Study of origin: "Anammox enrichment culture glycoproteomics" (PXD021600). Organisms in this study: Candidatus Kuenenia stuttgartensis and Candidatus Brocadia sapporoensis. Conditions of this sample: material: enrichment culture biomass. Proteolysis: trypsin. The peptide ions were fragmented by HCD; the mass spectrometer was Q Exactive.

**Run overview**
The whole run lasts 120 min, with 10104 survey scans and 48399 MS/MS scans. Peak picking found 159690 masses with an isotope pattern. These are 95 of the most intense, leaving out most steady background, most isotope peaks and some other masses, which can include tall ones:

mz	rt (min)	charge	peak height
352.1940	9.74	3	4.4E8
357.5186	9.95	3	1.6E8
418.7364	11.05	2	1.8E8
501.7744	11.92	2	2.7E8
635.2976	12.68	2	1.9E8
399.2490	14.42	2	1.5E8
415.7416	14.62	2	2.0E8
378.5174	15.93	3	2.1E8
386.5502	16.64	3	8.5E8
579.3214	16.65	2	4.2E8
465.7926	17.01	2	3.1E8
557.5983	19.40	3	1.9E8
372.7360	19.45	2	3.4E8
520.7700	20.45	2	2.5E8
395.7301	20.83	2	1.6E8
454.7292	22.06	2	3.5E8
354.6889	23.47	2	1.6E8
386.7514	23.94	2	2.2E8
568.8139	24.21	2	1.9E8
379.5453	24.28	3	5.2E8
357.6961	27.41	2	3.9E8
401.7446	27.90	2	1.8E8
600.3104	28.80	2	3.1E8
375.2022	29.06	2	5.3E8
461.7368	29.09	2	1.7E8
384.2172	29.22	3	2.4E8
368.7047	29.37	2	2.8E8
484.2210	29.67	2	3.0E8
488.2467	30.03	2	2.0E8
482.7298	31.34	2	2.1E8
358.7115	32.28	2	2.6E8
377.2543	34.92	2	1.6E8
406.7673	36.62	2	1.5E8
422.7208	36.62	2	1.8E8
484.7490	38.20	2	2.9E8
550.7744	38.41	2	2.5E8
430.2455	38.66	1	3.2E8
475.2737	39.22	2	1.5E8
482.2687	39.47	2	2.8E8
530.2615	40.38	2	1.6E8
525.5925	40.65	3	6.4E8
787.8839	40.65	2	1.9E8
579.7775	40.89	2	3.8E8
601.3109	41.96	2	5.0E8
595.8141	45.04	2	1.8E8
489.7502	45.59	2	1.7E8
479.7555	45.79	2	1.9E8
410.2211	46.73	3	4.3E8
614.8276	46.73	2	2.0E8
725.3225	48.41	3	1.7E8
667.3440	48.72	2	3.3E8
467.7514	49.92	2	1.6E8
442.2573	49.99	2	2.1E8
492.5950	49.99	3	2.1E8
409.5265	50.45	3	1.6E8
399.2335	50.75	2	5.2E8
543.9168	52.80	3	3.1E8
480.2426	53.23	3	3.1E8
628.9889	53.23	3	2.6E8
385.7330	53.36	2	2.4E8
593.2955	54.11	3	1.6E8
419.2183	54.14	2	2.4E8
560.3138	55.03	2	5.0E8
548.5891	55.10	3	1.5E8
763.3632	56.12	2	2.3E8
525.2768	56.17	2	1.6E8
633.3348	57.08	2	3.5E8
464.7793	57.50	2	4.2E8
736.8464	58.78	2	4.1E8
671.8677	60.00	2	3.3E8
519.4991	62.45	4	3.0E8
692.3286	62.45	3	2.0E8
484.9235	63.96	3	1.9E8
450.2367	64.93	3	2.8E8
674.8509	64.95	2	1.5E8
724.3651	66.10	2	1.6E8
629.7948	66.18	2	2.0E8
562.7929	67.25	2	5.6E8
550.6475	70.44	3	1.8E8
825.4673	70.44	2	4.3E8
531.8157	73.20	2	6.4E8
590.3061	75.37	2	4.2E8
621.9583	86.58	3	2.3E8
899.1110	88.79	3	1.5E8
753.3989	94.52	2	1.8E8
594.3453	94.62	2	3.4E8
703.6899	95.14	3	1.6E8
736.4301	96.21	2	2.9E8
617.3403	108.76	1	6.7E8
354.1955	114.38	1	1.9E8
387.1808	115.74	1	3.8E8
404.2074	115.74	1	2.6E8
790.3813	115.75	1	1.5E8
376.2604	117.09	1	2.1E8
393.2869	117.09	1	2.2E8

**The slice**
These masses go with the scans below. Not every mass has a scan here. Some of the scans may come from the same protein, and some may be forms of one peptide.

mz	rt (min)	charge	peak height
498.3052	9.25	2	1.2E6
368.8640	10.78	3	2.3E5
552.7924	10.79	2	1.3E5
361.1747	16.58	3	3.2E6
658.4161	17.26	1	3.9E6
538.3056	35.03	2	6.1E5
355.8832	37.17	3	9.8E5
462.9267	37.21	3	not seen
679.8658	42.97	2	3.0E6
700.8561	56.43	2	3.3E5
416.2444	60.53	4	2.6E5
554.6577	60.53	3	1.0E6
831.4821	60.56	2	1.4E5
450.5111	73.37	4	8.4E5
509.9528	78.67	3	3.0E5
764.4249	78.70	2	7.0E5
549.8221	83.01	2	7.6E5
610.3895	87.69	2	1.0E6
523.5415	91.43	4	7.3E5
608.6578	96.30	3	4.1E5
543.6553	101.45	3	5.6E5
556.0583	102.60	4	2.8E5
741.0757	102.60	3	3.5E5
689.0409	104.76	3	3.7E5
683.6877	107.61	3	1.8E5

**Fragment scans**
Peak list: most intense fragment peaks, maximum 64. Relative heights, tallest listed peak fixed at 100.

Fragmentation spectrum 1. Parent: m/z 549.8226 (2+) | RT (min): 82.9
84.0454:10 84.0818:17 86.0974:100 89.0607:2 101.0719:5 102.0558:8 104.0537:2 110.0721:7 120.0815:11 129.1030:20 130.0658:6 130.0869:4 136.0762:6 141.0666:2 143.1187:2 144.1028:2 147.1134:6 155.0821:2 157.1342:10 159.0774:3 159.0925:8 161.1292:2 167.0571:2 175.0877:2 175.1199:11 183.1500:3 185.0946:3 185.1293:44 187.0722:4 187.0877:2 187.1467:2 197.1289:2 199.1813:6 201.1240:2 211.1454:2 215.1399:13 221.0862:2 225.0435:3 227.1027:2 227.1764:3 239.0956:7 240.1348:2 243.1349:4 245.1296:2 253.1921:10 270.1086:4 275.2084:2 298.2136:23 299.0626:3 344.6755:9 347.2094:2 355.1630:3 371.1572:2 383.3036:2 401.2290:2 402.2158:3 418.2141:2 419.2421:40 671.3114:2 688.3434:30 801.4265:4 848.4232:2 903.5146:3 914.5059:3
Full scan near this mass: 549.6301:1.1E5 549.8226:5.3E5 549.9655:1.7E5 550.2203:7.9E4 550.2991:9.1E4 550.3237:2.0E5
Proposed peptides: {"IALLPGDPFR": "very strong, 99%"}
From: Uridine phosphorylase (udp, Q1Q2B4, Kuenenia stuttgartiensis)
Ions assigned:
86.10 → immonium L/I
120.08 → immonium F
155.08 → internal-PG
157.13 → a2
175.12 → y1
183.15 → internal-LP-CO
185.13 → b2
199.18 → internal-LL-CO
211.15 → internal-LP
227.18 → internal-LL
245.13 → internal-PF
270.11 → internal-PGD
298.21 → b3
344.68 → y6++
401.23 → y3-H2O
402.22 → y3-NH3
419.24 → y3
671.31 → y6-NH3
688.34 → y6
801.43 → y7
914.51 → y8

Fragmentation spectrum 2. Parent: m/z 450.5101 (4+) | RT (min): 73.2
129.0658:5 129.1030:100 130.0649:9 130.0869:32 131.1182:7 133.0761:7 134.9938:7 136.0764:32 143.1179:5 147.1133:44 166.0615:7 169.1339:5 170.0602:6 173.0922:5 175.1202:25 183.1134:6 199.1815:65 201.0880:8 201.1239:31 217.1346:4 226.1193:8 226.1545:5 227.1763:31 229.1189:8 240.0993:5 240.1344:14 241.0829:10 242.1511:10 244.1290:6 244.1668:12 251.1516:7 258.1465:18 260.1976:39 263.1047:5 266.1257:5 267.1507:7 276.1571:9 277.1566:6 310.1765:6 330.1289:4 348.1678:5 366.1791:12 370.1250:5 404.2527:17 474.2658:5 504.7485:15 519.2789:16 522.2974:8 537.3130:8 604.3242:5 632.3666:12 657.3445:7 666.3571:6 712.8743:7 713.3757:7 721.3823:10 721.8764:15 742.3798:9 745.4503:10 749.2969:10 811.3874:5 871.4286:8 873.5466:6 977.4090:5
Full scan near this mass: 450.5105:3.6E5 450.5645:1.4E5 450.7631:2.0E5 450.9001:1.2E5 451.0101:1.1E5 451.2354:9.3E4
Proposed peptides: {"ILIQEEAEKLIDKEK": "very strong, 99%"}
From: ATP-dependent protease ATPase subunit HslU (hslU, Q1PX11, Kuenenia stuttgartiensis)
Ions assigned:
129.10 → y1-H2O
130.09 → y1-NH3
147.11 → y1
199.18 → a2
227.18 → b2
258.15 → y2-H2O
276.16 → y2
330.13 → internal-EEA
404.25 → y3
519.28 → y4
537.31 → y9++
632.37 → y5
666.36 → y11++
721.38 → y12-H2O++
721.88 → y12-NH3++
745.45 → y6
873.55 → y7

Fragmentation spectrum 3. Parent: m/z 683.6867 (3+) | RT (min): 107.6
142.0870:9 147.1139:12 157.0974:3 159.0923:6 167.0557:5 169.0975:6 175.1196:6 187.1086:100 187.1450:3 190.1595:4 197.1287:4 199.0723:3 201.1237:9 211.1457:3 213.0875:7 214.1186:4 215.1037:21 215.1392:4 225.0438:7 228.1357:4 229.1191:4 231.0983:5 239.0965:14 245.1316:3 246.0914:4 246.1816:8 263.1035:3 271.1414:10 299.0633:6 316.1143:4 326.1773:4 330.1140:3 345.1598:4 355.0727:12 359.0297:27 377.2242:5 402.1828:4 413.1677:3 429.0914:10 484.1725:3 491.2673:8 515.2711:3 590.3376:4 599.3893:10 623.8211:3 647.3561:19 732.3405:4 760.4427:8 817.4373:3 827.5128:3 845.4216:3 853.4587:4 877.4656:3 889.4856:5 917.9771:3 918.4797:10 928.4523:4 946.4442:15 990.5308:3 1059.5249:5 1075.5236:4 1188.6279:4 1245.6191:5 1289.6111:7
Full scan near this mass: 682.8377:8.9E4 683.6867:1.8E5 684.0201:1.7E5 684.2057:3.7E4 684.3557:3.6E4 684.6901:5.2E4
Proposed peptides: {"DVESMIRDITEIGVNMVK": "very strong, 99%"}
From: ATP-dependent protease ATPase subunit HslU (hslU, Q1PX11, Kuenenia stuttgartiensis)
Ions assigned:
147.11 → y1
157.10 → internal-GV
187.11 → a2
187.15 → internal-IT-CO
197.13 → internal-IT-H2O
201.12 → internal-VE-CO
213.09 → internal-TE-H2O
214.12 → internal-VN
215.10 → b2
215.14 → internal-IT
229.12 → internal-VE
231.10 → internal-TE
245.13 → internal-MI
246.09 → internal-NM
246.18 → y2
271.14 → internal-GVN
345.16 → internal-VNM
377.22 → y3
402.18 → internal-GVNM
413.17 → b4-H2O
491.27 → y4
590.34 → y5
647.36 → y6
760.44 → y7
853.46 → y15++
889.49 → y8
917.98 → y16++
946.44 → b8
990.53 → y9
1059.52 → b9
1289.61 → b11

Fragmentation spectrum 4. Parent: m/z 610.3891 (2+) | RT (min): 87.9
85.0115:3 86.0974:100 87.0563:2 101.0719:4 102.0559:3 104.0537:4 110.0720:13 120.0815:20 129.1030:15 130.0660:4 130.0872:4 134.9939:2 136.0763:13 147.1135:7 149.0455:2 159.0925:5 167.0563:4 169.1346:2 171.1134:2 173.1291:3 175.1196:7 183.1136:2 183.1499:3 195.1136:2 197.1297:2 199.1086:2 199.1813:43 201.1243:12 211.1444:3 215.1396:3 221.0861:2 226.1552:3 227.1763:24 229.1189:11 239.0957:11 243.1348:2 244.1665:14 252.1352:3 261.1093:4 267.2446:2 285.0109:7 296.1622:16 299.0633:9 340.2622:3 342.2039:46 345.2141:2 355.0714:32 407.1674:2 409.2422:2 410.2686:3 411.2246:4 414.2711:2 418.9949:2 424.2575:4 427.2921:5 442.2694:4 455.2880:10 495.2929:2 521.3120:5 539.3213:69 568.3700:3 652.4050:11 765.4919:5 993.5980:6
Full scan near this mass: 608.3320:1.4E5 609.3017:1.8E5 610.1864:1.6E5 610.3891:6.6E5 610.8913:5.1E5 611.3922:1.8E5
Proposed peptides: {"LLDLLLPPTPK": "very strong, 99%"}
From: ATP-dependent protease ATPase subunit HslU (hslU, Q1PX11, Kuenenia stuttgartiensis)
Ions assigned:
86.10 → immonium L/I
129.10 → y1-H2O
130.09 → y1-NH3
147.11 → y1
171.11 → internal-PT-CO
183.15 → internal-LP-CO
195.11 → internal-PP
199.11 → internal-PT
199.18 → a2
201.12 → internal-LD-CO
211.14 → internal-LP
226.16 → y2-H2O
227.18 → b2
229.12 → internal-LD
244.17 → y2
296.16 → internal-PPT
340.26 → internal-LLL
342.20 → b3
345.21 → y3
424.26 → y4-H2O
427.29 → a4
442.27 → y4
455.29 → b4
521.31 → y5-H2O
539.32 → y5
568.37 → b5
652.41 → y6
765.49 → y7
993.60 → y9

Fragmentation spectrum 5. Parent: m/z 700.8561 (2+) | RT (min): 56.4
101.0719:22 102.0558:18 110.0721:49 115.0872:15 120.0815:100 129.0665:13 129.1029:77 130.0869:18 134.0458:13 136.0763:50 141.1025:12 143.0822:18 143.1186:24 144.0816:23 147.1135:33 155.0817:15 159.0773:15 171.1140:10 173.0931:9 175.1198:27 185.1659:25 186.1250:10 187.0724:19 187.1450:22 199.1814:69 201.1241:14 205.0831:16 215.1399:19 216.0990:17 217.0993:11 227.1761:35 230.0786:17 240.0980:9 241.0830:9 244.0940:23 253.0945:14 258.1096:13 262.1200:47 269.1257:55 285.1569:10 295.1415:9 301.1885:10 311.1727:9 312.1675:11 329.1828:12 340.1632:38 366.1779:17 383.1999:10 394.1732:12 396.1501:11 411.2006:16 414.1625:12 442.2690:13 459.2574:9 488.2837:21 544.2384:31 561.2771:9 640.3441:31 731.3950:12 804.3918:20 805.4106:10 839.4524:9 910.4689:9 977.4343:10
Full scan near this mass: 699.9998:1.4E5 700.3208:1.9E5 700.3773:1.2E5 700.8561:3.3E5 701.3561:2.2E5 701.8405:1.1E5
Proposed peptides: no peptide assigned

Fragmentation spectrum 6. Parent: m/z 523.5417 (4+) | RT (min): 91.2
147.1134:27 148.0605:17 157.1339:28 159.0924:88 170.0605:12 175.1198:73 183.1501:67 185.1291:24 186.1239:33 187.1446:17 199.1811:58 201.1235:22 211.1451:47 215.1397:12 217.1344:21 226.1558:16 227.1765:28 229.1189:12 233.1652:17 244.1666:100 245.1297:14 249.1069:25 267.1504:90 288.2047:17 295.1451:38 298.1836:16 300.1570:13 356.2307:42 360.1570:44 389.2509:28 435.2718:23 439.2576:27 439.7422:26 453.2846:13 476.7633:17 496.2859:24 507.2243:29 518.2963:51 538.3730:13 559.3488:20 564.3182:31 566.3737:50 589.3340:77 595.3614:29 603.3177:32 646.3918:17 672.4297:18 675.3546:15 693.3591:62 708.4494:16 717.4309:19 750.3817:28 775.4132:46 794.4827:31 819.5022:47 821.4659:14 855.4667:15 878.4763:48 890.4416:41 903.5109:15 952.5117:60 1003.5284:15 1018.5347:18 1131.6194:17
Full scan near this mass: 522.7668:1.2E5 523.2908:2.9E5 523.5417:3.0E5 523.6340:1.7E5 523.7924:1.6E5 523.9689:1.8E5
Proposed peptides: {"FPIRVELEDLGKEEFLR isolated at M+1": "very strong, 99%"}
From: ATP-dependent protease ATPase subunit HslU (hslU, Q1PX11, Kuenenia stuttgartiensis)
Ions assigned:
175.12 → y1
217.13 → a2
245.13 → b2
288.20 → y2
435.27 → y3
439.74 → y7++
496.29 → y8++
564.32 → y4
595.36 → internal-PIRVE
675.35 → y5-H2O
693.36 → y5
878.48 → y7

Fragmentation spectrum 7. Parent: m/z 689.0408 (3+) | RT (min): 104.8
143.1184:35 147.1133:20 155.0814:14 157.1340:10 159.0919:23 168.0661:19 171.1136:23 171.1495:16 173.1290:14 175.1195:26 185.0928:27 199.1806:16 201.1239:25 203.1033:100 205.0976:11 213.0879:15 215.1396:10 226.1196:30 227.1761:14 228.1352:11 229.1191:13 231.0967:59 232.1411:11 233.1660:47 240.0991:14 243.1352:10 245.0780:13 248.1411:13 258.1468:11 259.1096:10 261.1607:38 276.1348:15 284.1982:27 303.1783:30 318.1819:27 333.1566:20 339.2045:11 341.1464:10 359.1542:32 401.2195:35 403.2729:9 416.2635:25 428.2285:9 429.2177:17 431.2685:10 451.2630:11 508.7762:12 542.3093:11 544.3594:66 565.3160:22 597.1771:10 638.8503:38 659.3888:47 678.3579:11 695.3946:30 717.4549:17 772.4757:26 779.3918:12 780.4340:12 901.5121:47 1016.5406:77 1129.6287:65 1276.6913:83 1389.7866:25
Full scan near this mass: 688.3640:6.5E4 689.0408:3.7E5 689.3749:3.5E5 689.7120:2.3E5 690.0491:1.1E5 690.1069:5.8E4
Proposed peptides: {"TEQFGIIFLDEIDKIAGR": "very strong, 99%"}
From: ATP-dependent protease ATPase subunit HslU (hslU, Q1PX11, Kuenenia stuttgartiensis)
Ions assigned:
143.12 → internal-GI-CO
171.11 → internal-GI
175.12 → y1
199.18 → internal-II-CO
201.12 → internal-LD-CO
203.10 → a2
205.10 → internal-FG
213.09 → b2-H2O
215.14 → internal-EI-CO
227.18 → internal-II
229.12 → internal-LD
231.10 → b2
232.14 → y2
233.17 → internal-IF-CO
243.14 → internal-EI
245.08 → internal-DE
248.14 → internal-QF-CO
261.16 → internal-IF
276.13 → internal-QF
284.20 → internal-GII
303.18 → y3
318.18 → internal-FGI
333.16 → internal-QFG
341.15 → b3-H2O
359.15 → b3
416.26 → y4
431.27 → internal-FGII
451.26 → y8++
508.78 → y9++
544.36 → y5
565.32 → y10++
638.85 → y11++
659.39 → y6
695.39 → y12++
772.48 → y7
780.43 → y14++
901.51 → y8
1016.54 → y9
1129.63 → y10
1276.69 → y11
1389.79 → y12

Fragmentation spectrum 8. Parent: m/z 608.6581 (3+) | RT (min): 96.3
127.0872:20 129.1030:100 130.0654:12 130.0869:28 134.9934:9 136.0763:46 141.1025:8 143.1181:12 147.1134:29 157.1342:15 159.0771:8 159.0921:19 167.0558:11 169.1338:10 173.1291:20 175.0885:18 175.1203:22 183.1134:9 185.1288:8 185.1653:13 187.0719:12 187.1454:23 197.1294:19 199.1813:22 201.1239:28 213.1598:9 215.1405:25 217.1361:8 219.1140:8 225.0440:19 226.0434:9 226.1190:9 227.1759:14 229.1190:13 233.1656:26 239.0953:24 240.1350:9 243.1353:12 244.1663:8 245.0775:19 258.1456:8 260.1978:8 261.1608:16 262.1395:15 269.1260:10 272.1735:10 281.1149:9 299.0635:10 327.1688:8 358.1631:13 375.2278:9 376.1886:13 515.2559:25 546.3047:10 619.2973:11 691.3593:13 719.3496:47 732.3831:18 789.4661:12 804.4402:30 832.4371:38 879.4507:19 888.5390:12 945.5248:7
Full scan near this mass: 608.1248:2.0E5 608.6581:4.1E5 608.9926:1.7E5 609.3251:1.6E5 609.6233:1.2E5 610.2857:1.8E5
Proposed peptides: {"RTEQFGIIFLDEIDK": "very strong, 99%"}
From: ATP-dependent protease ATPase subunit HslU (hslU, Q1PX11, Kuenenia stuttgartiensis)
Ions assigned:
129.10 → y1-H2O
130.09 → y1-NH3
147.11 → y1
262.14 → y2
358.16 → internal-LDE
375.23 → y3
376.19 → internal-FLD
515.26 → b4
619.30 → y5
691.36 → a6
719.35 → b6
732.38 → y6
804.44 → a7
832.44 → b7
879.45 → y7
945.52 → b8

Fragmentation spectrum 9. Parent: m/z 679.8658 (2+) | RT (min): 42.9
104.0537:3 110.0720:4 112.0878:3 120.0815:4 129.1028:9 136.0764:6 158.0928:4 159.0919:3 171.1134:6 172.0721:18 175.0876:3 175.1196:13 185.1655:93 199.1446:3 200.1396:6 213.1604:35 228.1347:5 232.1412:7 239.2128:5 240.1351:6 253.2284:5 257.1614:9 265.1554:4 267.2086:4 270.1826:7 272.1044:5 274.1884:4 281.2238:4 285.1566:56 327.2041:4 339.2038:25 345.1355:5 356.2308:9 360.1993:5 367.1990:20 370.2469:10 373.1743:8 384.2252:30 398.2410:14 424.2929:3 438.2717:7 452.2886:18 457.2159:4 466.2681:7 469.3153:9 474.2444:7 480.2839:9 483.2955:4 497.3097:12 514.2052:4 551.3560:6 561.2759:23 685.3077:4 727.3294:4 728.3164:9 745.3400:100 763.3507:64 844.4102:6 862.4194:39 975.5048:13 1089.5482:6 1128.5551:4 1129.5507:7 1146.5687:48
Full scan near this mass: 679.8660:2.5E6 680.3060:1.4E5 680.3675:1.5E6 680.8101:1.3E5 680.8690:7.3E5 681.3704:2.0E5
Proposed peptides: no peptide assigned

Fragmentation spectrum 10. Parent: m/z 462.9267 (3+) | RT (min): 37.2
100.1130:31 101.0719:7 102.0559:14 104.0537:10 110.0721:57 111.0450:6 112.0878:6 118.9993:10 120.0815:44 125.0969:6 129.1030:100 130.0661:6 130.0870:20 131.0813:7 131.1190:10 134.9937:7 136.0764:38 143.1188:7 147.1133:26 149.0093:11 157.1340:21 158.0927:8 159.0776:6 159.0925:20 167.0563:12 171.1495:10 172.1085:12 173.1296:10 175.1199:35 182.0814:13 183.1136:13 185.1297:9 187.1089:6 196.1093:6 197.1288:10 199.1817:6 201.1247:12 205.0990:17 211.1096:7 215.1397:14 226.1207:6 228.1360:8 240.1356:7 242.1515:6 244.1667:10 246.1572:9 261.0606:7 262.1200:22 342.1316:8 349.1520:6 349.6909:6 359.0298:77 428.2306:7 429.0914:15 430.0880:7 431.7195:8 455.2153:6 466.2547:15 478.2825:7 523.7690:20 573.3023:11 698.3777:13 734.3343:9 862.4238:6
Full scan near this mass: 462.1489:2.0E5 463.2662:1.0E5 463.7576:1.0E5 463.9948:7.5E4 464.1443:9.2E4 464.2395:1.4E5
Proposed peptides: {"LQAIVKDEDLSR": "strong, 90%"}
From: ATP-dependent protease ATPase subunit HslU (hslU, Q1PX11, Kuenenia stuttgartiensis)
Ions assigned:
101.07 → immonium Q
102.06 → immonium E
112.09 → immonium R-NH3
158.09 → y1-NH3
175.12 → y1
242.15 → b2
431.72 → y7++
734.33 → y6
862.42 → y7

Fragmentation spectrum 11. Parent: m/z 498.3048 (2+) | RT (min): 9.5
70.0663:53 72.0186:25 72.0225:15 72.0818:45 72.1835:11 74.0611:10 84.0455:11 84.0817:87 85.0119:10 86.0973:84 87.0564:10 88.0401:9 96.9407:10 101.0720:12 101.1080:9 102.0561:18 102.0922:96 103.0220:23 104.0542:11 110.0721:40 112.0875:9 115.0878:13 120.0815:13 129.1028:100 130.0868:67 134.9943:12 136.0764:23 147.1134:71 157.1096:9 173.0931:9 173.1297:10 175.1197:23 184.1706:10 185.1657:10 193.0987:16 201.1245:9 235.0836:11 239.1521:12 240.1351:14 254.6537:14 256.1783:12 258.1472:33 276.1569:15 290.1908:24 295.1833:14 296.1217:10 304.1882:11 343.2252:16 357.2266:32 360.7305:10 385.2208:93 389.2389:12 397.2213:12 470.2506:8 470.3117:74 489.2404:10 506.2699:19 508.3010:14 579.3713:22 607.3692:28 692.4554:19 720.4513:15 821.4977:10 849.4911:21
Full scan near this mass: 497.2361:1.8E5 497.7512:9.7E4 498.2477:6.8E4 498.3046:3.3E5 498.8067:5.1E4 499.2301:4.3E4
Proposed peptides: {"RLHTVLEK": "very strong, 99%"}
From: ATP-dependent protease ATPase subunit HslU (hslU, Q1PX11, Kuenenia stuttgartiensis)
Ions assigned:
72.08 → immonium V
74.06 → immonium T
84.05 → immonium E-H2O
84.08 → immonium K-NH3
86.10 → immonium L/I
101.11 → immonium K
102.06 → immonium E
110.07 → immonium H
112.09 → immonium R-NH3
129.10 → y1-H2O
130.09 → y1-NH3
147.11 → y1
254.65 → b4++
258.15 → y2-H2O
276.16 → y2
295.18 → y5++
304.19 → b5++
360.73 → b6++
389.24 → y3
508.30 → b4
579.37 → a5
607.37 → b5
692.46 → a6
720.45 → b6
821.50 → y7-H2O
849.49 → b7

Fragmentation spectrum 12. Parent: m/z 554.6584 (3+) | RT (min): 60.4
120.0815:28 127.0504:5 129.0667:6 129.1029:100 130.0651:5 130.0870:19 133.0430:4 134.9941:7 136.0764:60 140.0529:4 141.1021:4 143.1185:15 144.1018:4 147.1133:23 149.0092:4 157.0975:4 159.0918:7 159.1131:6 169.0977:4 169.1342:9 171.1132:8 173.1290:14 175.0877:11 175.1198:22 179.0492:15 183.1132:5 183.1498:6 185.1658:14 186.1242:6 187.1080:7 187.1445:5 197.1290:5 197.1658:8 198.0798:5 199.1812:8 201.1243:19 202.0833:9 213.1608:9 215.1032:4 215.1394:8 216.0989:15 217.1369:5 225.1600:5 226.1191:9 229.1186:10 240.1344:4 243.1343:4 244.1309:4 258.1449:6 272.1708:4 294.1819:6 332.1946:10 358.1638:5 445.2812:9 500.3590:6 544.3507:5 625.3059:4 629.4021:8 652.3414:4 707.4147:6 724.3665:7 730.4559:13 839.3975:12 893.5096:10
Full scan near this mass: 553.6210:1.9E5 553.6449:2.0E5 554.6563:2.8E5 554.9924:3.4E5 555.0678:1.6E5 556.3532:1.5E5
Proposed peptides: {"KIVEELDKYVIGQK": "strong, 90%"}
From: ATP-dependent protease ATPase subunit HslU (hslU, Q1PX11, Kuenenia stuttgartiensis)
Ions assigned:
129.10 → y1-H2O
130.09 → y1-NH3
136.08 → immonium Y
147.11 → y1
225.16 → b2-NH3
258.14 → y2-NH3
332.19 → y3
358.16 → internal-VEE
445.28 → y4
544.35 → y5
707.41 → y6

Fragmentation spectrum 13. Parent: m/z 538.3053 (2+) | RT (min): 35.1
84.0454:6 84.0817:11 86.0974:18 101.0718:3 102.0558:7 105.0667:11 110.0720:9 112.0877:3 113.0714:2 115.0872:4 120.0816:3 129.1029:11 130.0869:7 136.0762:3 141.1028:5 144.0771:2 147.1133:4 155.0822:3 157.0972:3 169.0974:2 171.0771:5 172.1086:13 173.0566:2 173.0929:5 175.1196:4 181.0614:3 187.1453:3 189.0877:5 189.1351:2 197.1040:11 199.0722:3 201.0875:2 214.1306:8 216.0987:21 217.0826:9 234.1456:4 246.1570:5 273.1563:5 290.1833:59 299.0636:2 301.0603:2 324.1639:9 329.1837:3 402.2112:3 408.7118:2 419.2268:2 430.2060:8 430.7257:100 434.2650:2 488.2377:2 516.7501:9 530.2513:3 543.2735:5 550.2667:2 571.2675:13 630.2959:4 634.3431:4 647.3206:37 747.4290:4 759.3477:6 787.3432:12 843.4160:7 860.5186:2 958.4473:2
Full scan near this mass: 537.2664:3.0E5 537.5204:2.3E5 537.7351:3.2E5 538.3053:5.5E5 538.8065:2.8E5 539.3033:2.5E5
Proposed peptides: {"SQIIAESISK": "strong, 90%"}
From: Uridine phosphorylase (udp, Q1Q2B4, Kuenenia stuttgartiensis)
Ions assigned:
84.05 → immonium E-H2O
84.08 → immonium K-NH3
86.10 → immonium L/I
101.07 → immonium Q
102.06 → immonium E
129.10 → y1-H2O
130.09 → y1-NH3
147.11 → y1
199.07 → b2-NH3
216.10 → b2
234.15 → y2
329.18 → b3
434.27 → y4
634.34 → y6
747.43 → y7
860.52 → y8

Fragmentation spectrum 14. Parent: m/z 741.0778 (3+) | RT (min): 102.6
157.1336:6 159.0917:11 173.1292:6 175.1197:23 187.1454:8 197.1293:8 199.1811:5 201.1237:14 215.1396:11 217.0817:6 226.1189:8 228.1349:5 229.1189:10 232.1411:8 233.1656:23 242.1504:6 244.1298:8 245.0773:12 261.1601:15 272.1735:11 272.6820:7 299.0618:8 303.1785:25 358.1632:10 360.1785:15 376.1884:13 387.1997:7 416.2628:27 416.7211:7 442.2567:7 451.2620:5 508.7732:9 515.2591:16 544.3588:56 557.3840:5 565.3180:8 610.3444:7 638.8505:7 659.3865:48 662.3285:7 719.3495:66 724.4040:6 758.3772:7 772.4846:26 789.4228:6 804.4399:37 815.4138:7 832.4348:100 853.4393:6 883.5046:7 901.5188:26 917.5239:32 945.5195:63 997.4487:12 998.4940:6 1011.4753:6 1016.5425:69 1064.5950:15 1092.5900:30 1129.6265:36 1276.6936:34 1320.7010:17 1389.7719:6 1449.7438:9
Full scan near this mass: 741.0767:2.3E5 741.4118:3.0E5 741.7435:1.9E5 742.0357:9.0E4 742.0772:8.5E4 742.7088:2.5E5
Against scan 7, this peptide measures about 156.11 Da heavier. Shared peaks include that scan's y8++, y9, y9++, y10, y10++, y11, y11++ and y12. Shifted by that mass: scan 7's b2 to 387.20 (b3 here), b3 to 515.26 (b4 here).
Proposed peptides: {"RTEQFGIIFLDEIDKIAGR": "very strong, 99%"}
From: ATP-dependent protease ATPase subunit HslU (hslU, Q1PX11, Kuenenia stuttgartiensis)
Ions assigned:
175.12 → y1
201.12 → internal-LD-CO
217.08 → internal-DE-CO
229.12 → internal-LD
232.14 → y2
233.17 → internal-IF-CO
242.15 → internal-IAG
244.13 → internal-DK
245.08 → internal-DE
261.16 → internal-IF
272.68 → y5++
303.18 → y3
358.16 → internal-LDE
360.18 → b6++
376.19 → internal-FLD
387.20 → b3
416.26 → y4
416.72 → b7++
442.26 → y8-H2O++
451.26 → y8++
508.77 → y9++
515.26 → b4
544.36 → y5
565.32 → y10++
638.85 → y11++
659.39 → y6
662.33 → b5
719.35 → b6
804.44 → a7
815.41 → b7-NH3
832.43 → b7
883.50 → y8-H2O
901.52 → y8
917.52 → a8
945.52 → b8
1016.54 → y9
1064.60 → a9
1092.59 → b9
1129.63 → y10
1276.69 → y11
1320.70 → b11
1389.77 → y12
1449.74 → b12

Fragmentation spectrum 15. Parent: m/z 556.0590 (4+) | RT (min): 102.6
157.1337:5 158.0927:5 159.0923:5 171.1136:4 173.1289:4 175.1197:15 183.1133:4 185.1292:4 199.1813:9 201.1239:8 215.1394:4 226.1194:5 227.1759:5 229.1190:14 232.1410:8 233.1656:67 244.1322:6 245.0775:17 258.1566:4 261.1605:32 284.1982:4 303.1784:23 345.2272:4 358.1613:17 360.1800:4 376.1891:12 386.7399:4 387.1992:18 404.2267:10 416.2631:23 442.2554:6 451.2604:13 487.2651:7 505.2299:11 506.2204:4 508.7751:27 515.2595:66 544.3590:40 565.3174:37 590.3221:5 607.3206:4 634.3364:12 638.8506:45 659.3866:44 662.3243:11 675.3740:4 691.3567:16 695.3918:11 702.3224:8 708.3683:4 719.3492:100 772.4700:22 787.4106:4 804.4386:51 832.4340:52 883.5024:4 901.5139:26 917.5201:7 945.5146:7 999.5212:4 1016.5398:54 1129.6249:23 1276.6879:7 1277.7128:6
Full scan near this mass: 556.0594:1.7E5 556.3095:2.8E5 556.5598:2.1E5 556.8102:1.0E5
Same neutral mass as scan 14, in a different charge state and at about the same time. Recurring here: scan 14's y8, y8++, y9, y9++, y10, y10++, y11 and y11++.
Proposed peptides: {"RTEQFGIIFLDEIDKIAGR": "very strong, 99%"}
From: ATP-dependent protease ATPase subunit HslU (hslU, Q1PX11, Kuenenia stuttgartiensis)
Ions assigned:
157.13 → internal-IA-CO
158.09 → y1-NH3
171.11 → internal-GI
175.12 → y1
185.13 → internal-IA
199.18 → internal-II-CO
201.12 → internal-LD-CO
227.18 → internal-II
229.12 → internal-LD
232.14 → y2
233.17 → internal-IF-CO
244.13 → internal-DK
245.08 → internal-DE
258.16 → b2
261.16 → internal-IF
284.20 → internal-GII
303.18 → y3
358.16 → internal-LDE
360.18 → b6++
376.19 → internal-FLD
386.74 → y7++
387.20 → b3
416.26 → y4
442.26 → y8-H2O++
451.26 → y8++
487.27 → a4
505.23 → internal-FLDE
508.78 → y9++
515.26 → b4
544.36 → y5
565.32 → y10++
634.34 → a5
638.85 → y11++
659.39 → y6
662.32 → b5
691.36 → a6
695.39 → y12++
702.32 → b6-NH3
719.35 → b6
772.47 → y7
804.44 → a7
832.43 → b7
883.50 → y8-H2O
901.51 → y8
917.52 → a8
945.51 → b8
999.52 → y9-NH3
1016.54 → y9
1129.62 → y10
1276.69 → y11

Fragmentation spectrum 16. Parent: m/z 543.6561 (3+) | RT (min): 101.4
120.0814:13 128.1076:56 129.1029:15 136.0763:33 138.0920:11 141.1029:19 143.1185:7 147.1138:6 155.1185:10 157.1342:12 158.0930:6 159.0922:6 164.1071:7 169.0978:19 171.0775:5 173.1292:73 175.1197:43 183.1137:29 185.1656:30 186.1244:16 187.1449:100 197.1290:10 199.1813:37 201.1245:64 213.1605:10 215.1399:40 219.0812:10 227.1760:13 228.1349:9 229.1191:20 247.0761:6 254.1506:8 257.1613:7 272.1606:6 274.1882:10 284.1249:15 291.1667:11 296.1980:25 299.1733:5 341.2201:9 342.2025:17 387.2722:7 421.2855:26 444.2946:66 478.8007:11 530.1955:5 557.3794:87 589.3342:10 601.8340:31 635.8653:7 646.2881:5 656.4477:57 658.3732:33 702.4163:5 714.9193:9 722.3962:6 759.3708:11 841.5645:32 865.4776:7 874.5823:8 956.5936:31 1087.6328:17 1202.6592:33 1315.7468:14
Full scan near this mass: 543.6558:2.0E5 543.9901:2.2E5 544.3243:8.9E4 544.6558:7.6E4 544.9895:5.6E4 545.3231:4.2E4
Proposed peptides: {"SLLETEGIKVHFKK": "weak, 55%"}
From: ATP-dependent protease ATPase subunit HslU (hslU, Q1PX11, Kuenenia stuttgartiensis), if the peptide is right
Ions assigned:
120.08 → immonium F
129.10 → y1-H2O
147.11 → y1
173.13 → a2
183.11 → b2-H2O
201.12 → b2
296.20 → b3-H2O
658.37 → y11++
714.92 → y12++
1315.75 → y11

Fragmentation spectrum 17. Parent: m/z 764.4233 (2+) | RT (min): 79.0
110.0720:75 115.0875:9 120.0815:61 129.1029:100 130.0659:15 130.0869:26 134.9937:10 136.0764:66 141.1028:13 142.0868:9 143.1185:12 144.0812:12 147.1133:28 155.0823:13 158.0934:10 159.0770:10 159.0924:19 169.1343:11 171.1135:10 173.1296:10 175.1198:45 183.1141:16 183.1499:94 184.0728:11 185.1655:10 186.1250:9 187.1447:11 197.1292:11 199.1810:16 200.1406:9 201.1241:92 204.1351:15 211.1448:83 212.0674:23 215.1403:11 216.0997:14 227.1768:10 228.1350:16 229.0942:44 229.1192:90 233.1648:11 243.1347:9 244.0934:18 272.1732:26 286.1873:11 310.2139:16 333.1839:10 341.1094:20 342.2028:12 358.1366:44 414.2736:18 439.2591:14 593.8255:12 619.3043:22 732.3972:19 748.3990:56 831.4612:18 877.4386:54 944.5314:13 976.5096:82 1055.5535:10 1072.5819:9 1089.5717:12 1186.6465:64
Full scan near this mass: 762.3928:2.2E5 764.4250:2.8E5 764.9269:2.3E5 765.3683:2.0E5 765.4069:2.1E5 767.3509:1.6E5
Proposed peptides: {"DLLPIVEGTTVNTR": "very strong, 99%"}
From: ATP-dependent protease ATPase subunit HslU (hslU, Q1PX11, Kuenenia stuttgartiensis)
Ions assigned:
158.09 → y1-NH3
175.12 → y1
201.12 → a2
229.12 → b2
310.21 → internal-PIV
342.20 → b3
439.26 → b4
593.83 → y11++
748.40 → y7
877.44 → y8
976.51 → y9
1072.58 → y10-NH3
1186.65 → y11

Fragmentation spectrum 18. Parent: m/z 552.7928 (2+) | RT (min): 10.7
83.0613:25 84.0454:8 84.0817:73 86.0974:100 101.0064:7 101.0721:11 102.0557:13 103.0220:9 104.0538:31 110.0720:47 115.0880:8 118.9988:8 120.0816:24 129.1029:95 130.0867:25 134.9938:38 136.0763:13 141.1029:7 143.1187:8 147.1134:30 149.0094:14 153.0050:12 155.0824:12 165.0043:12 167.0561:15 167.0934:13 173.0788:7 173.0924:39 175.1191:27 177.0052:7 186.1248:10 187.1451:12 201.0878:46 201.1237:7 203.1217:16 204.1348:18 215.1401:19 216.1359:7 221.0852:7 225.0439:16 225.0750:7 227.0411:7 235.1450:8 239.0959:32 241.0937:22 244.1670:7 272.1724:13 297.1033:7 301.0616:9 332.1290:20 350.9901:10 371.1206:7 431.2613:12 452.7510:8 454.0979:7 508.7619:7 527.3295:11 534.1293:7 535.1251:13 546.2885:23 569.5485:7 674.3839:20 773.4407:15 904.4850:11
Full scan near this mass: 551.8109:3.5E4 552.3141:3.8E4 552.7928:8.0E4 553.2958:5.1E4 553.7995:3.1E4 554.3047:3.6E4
Proposed peptides: {"AEMVKDVQGK": "very strong, 99%"}
From: ATP-dependent protease ATPase subunit HslU (hslU, Q1PX11, Kuenenia stuttgartiensis)
Ions assigned:
84.05 → immonium E-H2O
84.08 → immonium K-NH3
101.07 → immonium Q
102.06 → immonium E
104.05 → immonium M
129.10 → y1-H2O
130.09 → y1-NH3
147.11 → y1
173.09 → a2
186.12 → y2-H2O
201.09 → b2
204.13 → y2
332.13 → b3
431.26 → y4
452.75 → y8++
508.76 → y9-NH3++
546.29 → y5
674.38 → y6
904.49 → y8

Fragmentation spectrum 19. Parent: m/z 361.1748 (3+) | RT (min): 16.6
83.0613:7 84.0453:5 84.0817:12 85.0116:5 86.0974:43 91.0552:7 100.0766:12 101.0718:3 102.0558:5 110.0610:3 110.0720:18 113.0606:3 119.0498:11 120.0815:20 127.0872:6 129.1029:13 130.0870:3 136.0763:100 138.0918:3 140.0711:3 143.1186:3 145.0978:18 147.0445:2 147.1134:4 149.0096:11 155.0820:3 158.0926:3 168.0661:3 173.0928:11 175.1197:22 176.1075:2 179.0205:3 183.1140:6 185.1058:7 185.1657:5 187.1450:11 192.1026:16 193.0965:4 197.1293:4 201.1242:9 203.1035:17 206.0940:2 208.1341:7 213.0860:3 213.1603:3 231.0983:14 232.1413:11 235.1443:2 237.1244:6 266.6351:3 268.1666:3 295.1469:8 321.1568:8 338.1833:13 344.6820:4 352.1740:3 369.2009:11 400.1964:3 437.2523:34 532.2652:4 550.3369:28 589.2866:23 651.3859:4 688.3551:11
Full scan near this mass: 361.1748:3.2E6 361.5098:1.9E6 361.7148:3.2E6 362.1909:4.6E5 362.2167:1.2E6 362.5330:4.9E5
Proposed peptides: {"YTEVGYHGR": "very strong, 99%"}
From: ATP-dependent protease ATPase subunit HslU (hslU, Q1PX11, Kuenenia stuttgartiensis)
Ions assigned:
84.05 → immonium E-H2O
102.06 → immonium E
110.07 → immonium H
136.08 → immonium Y
158.09 → y1-NH3
175.12 → y1
185.11 → y3++
232.14 → y2
237.12 → a2
266.64 → y4++
295.15 → y5++
344.68 → y6++
352.17 → y3-NH3
369.20 → y3
400.20 → y7-H2O++
532.27 → y4
589.29 → y5
688.36 → y6

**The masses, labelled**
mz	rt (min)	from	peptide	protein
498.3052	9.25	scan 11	RLHTVLEK	hslU
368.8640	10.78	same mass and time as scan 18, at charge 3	AEMVKDVQGK	hslU
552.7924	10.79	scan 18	AEMVKDVQGK	hslU
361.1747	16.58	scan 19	YTEVGYHGR	hslU
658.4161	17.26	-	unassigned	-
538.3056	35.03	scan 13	SQIIAESISK	udp
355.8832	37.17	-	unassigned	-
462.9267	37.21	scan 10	LQAIVKDEDLSR	hslU
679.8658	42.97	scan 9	unassigned	-
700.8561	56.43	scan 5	unassigned	-
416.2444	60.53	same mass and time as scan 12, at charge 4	KIVEELDKYVIGQK	hslU
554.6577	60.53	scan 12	KIVEELDKYVIGQK	hslU
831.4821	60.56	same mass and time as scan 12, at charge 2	KIVEELDKYVIGQK	hslU
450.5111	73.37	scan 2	ILIQEEAEKLIDKEK	hslU
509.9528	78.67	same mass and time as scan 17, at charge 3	DLLPIVEGTTVNTR	hslU
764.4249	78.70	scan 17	DLLPIVEGTTVNTR	hslU
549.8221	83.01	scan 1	IALLPGDPFR	udp
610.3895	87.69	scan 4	LLDLLLPPTPK	hslU
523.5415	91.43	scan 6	FPIRVELEDLGKEEFLR isolated at M+1	hslU
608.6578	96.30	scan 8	RTEQFGIIFLDEIDK	hslU
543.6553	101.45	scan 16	SLLETEGIKVHFKK (uncertain)	hslU, if the peptide is right
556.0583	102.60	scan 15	RTEQFGIIFLDEIDKIAGR	hslU
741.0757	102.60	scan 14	RTEQFGIIFLDEIDKIAGR	hslU
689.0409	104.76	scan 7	TEQFGIIFLDEIDKIAGR	hslU
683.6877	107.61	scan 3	DVESMIRDITEIGVNMVK	hslU

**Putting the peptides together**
- Scans 1 and 13: 2 peptides of Uridine phosphorylase (udp, Q1Q2B4, Kuenenia stuttgartiensis). These scans cover residues 19-38 of its 259 residues.
- Scans 2, 3, 4, 6, 7, 8, 10, 11, 12, 14, 15, 17, 18 and 19: 13 peptides of ATP-dependent protease ATPase subunit HslU (hslU, Q1PX11, Kuenenia stuttgartiensis). These scans cover residues 10-23, 88-124, 133-143, 231-245, 253-271, 287-300, 333-349, 401-408 and 437-448 of its 451 residues. Scan 16 may belong here too.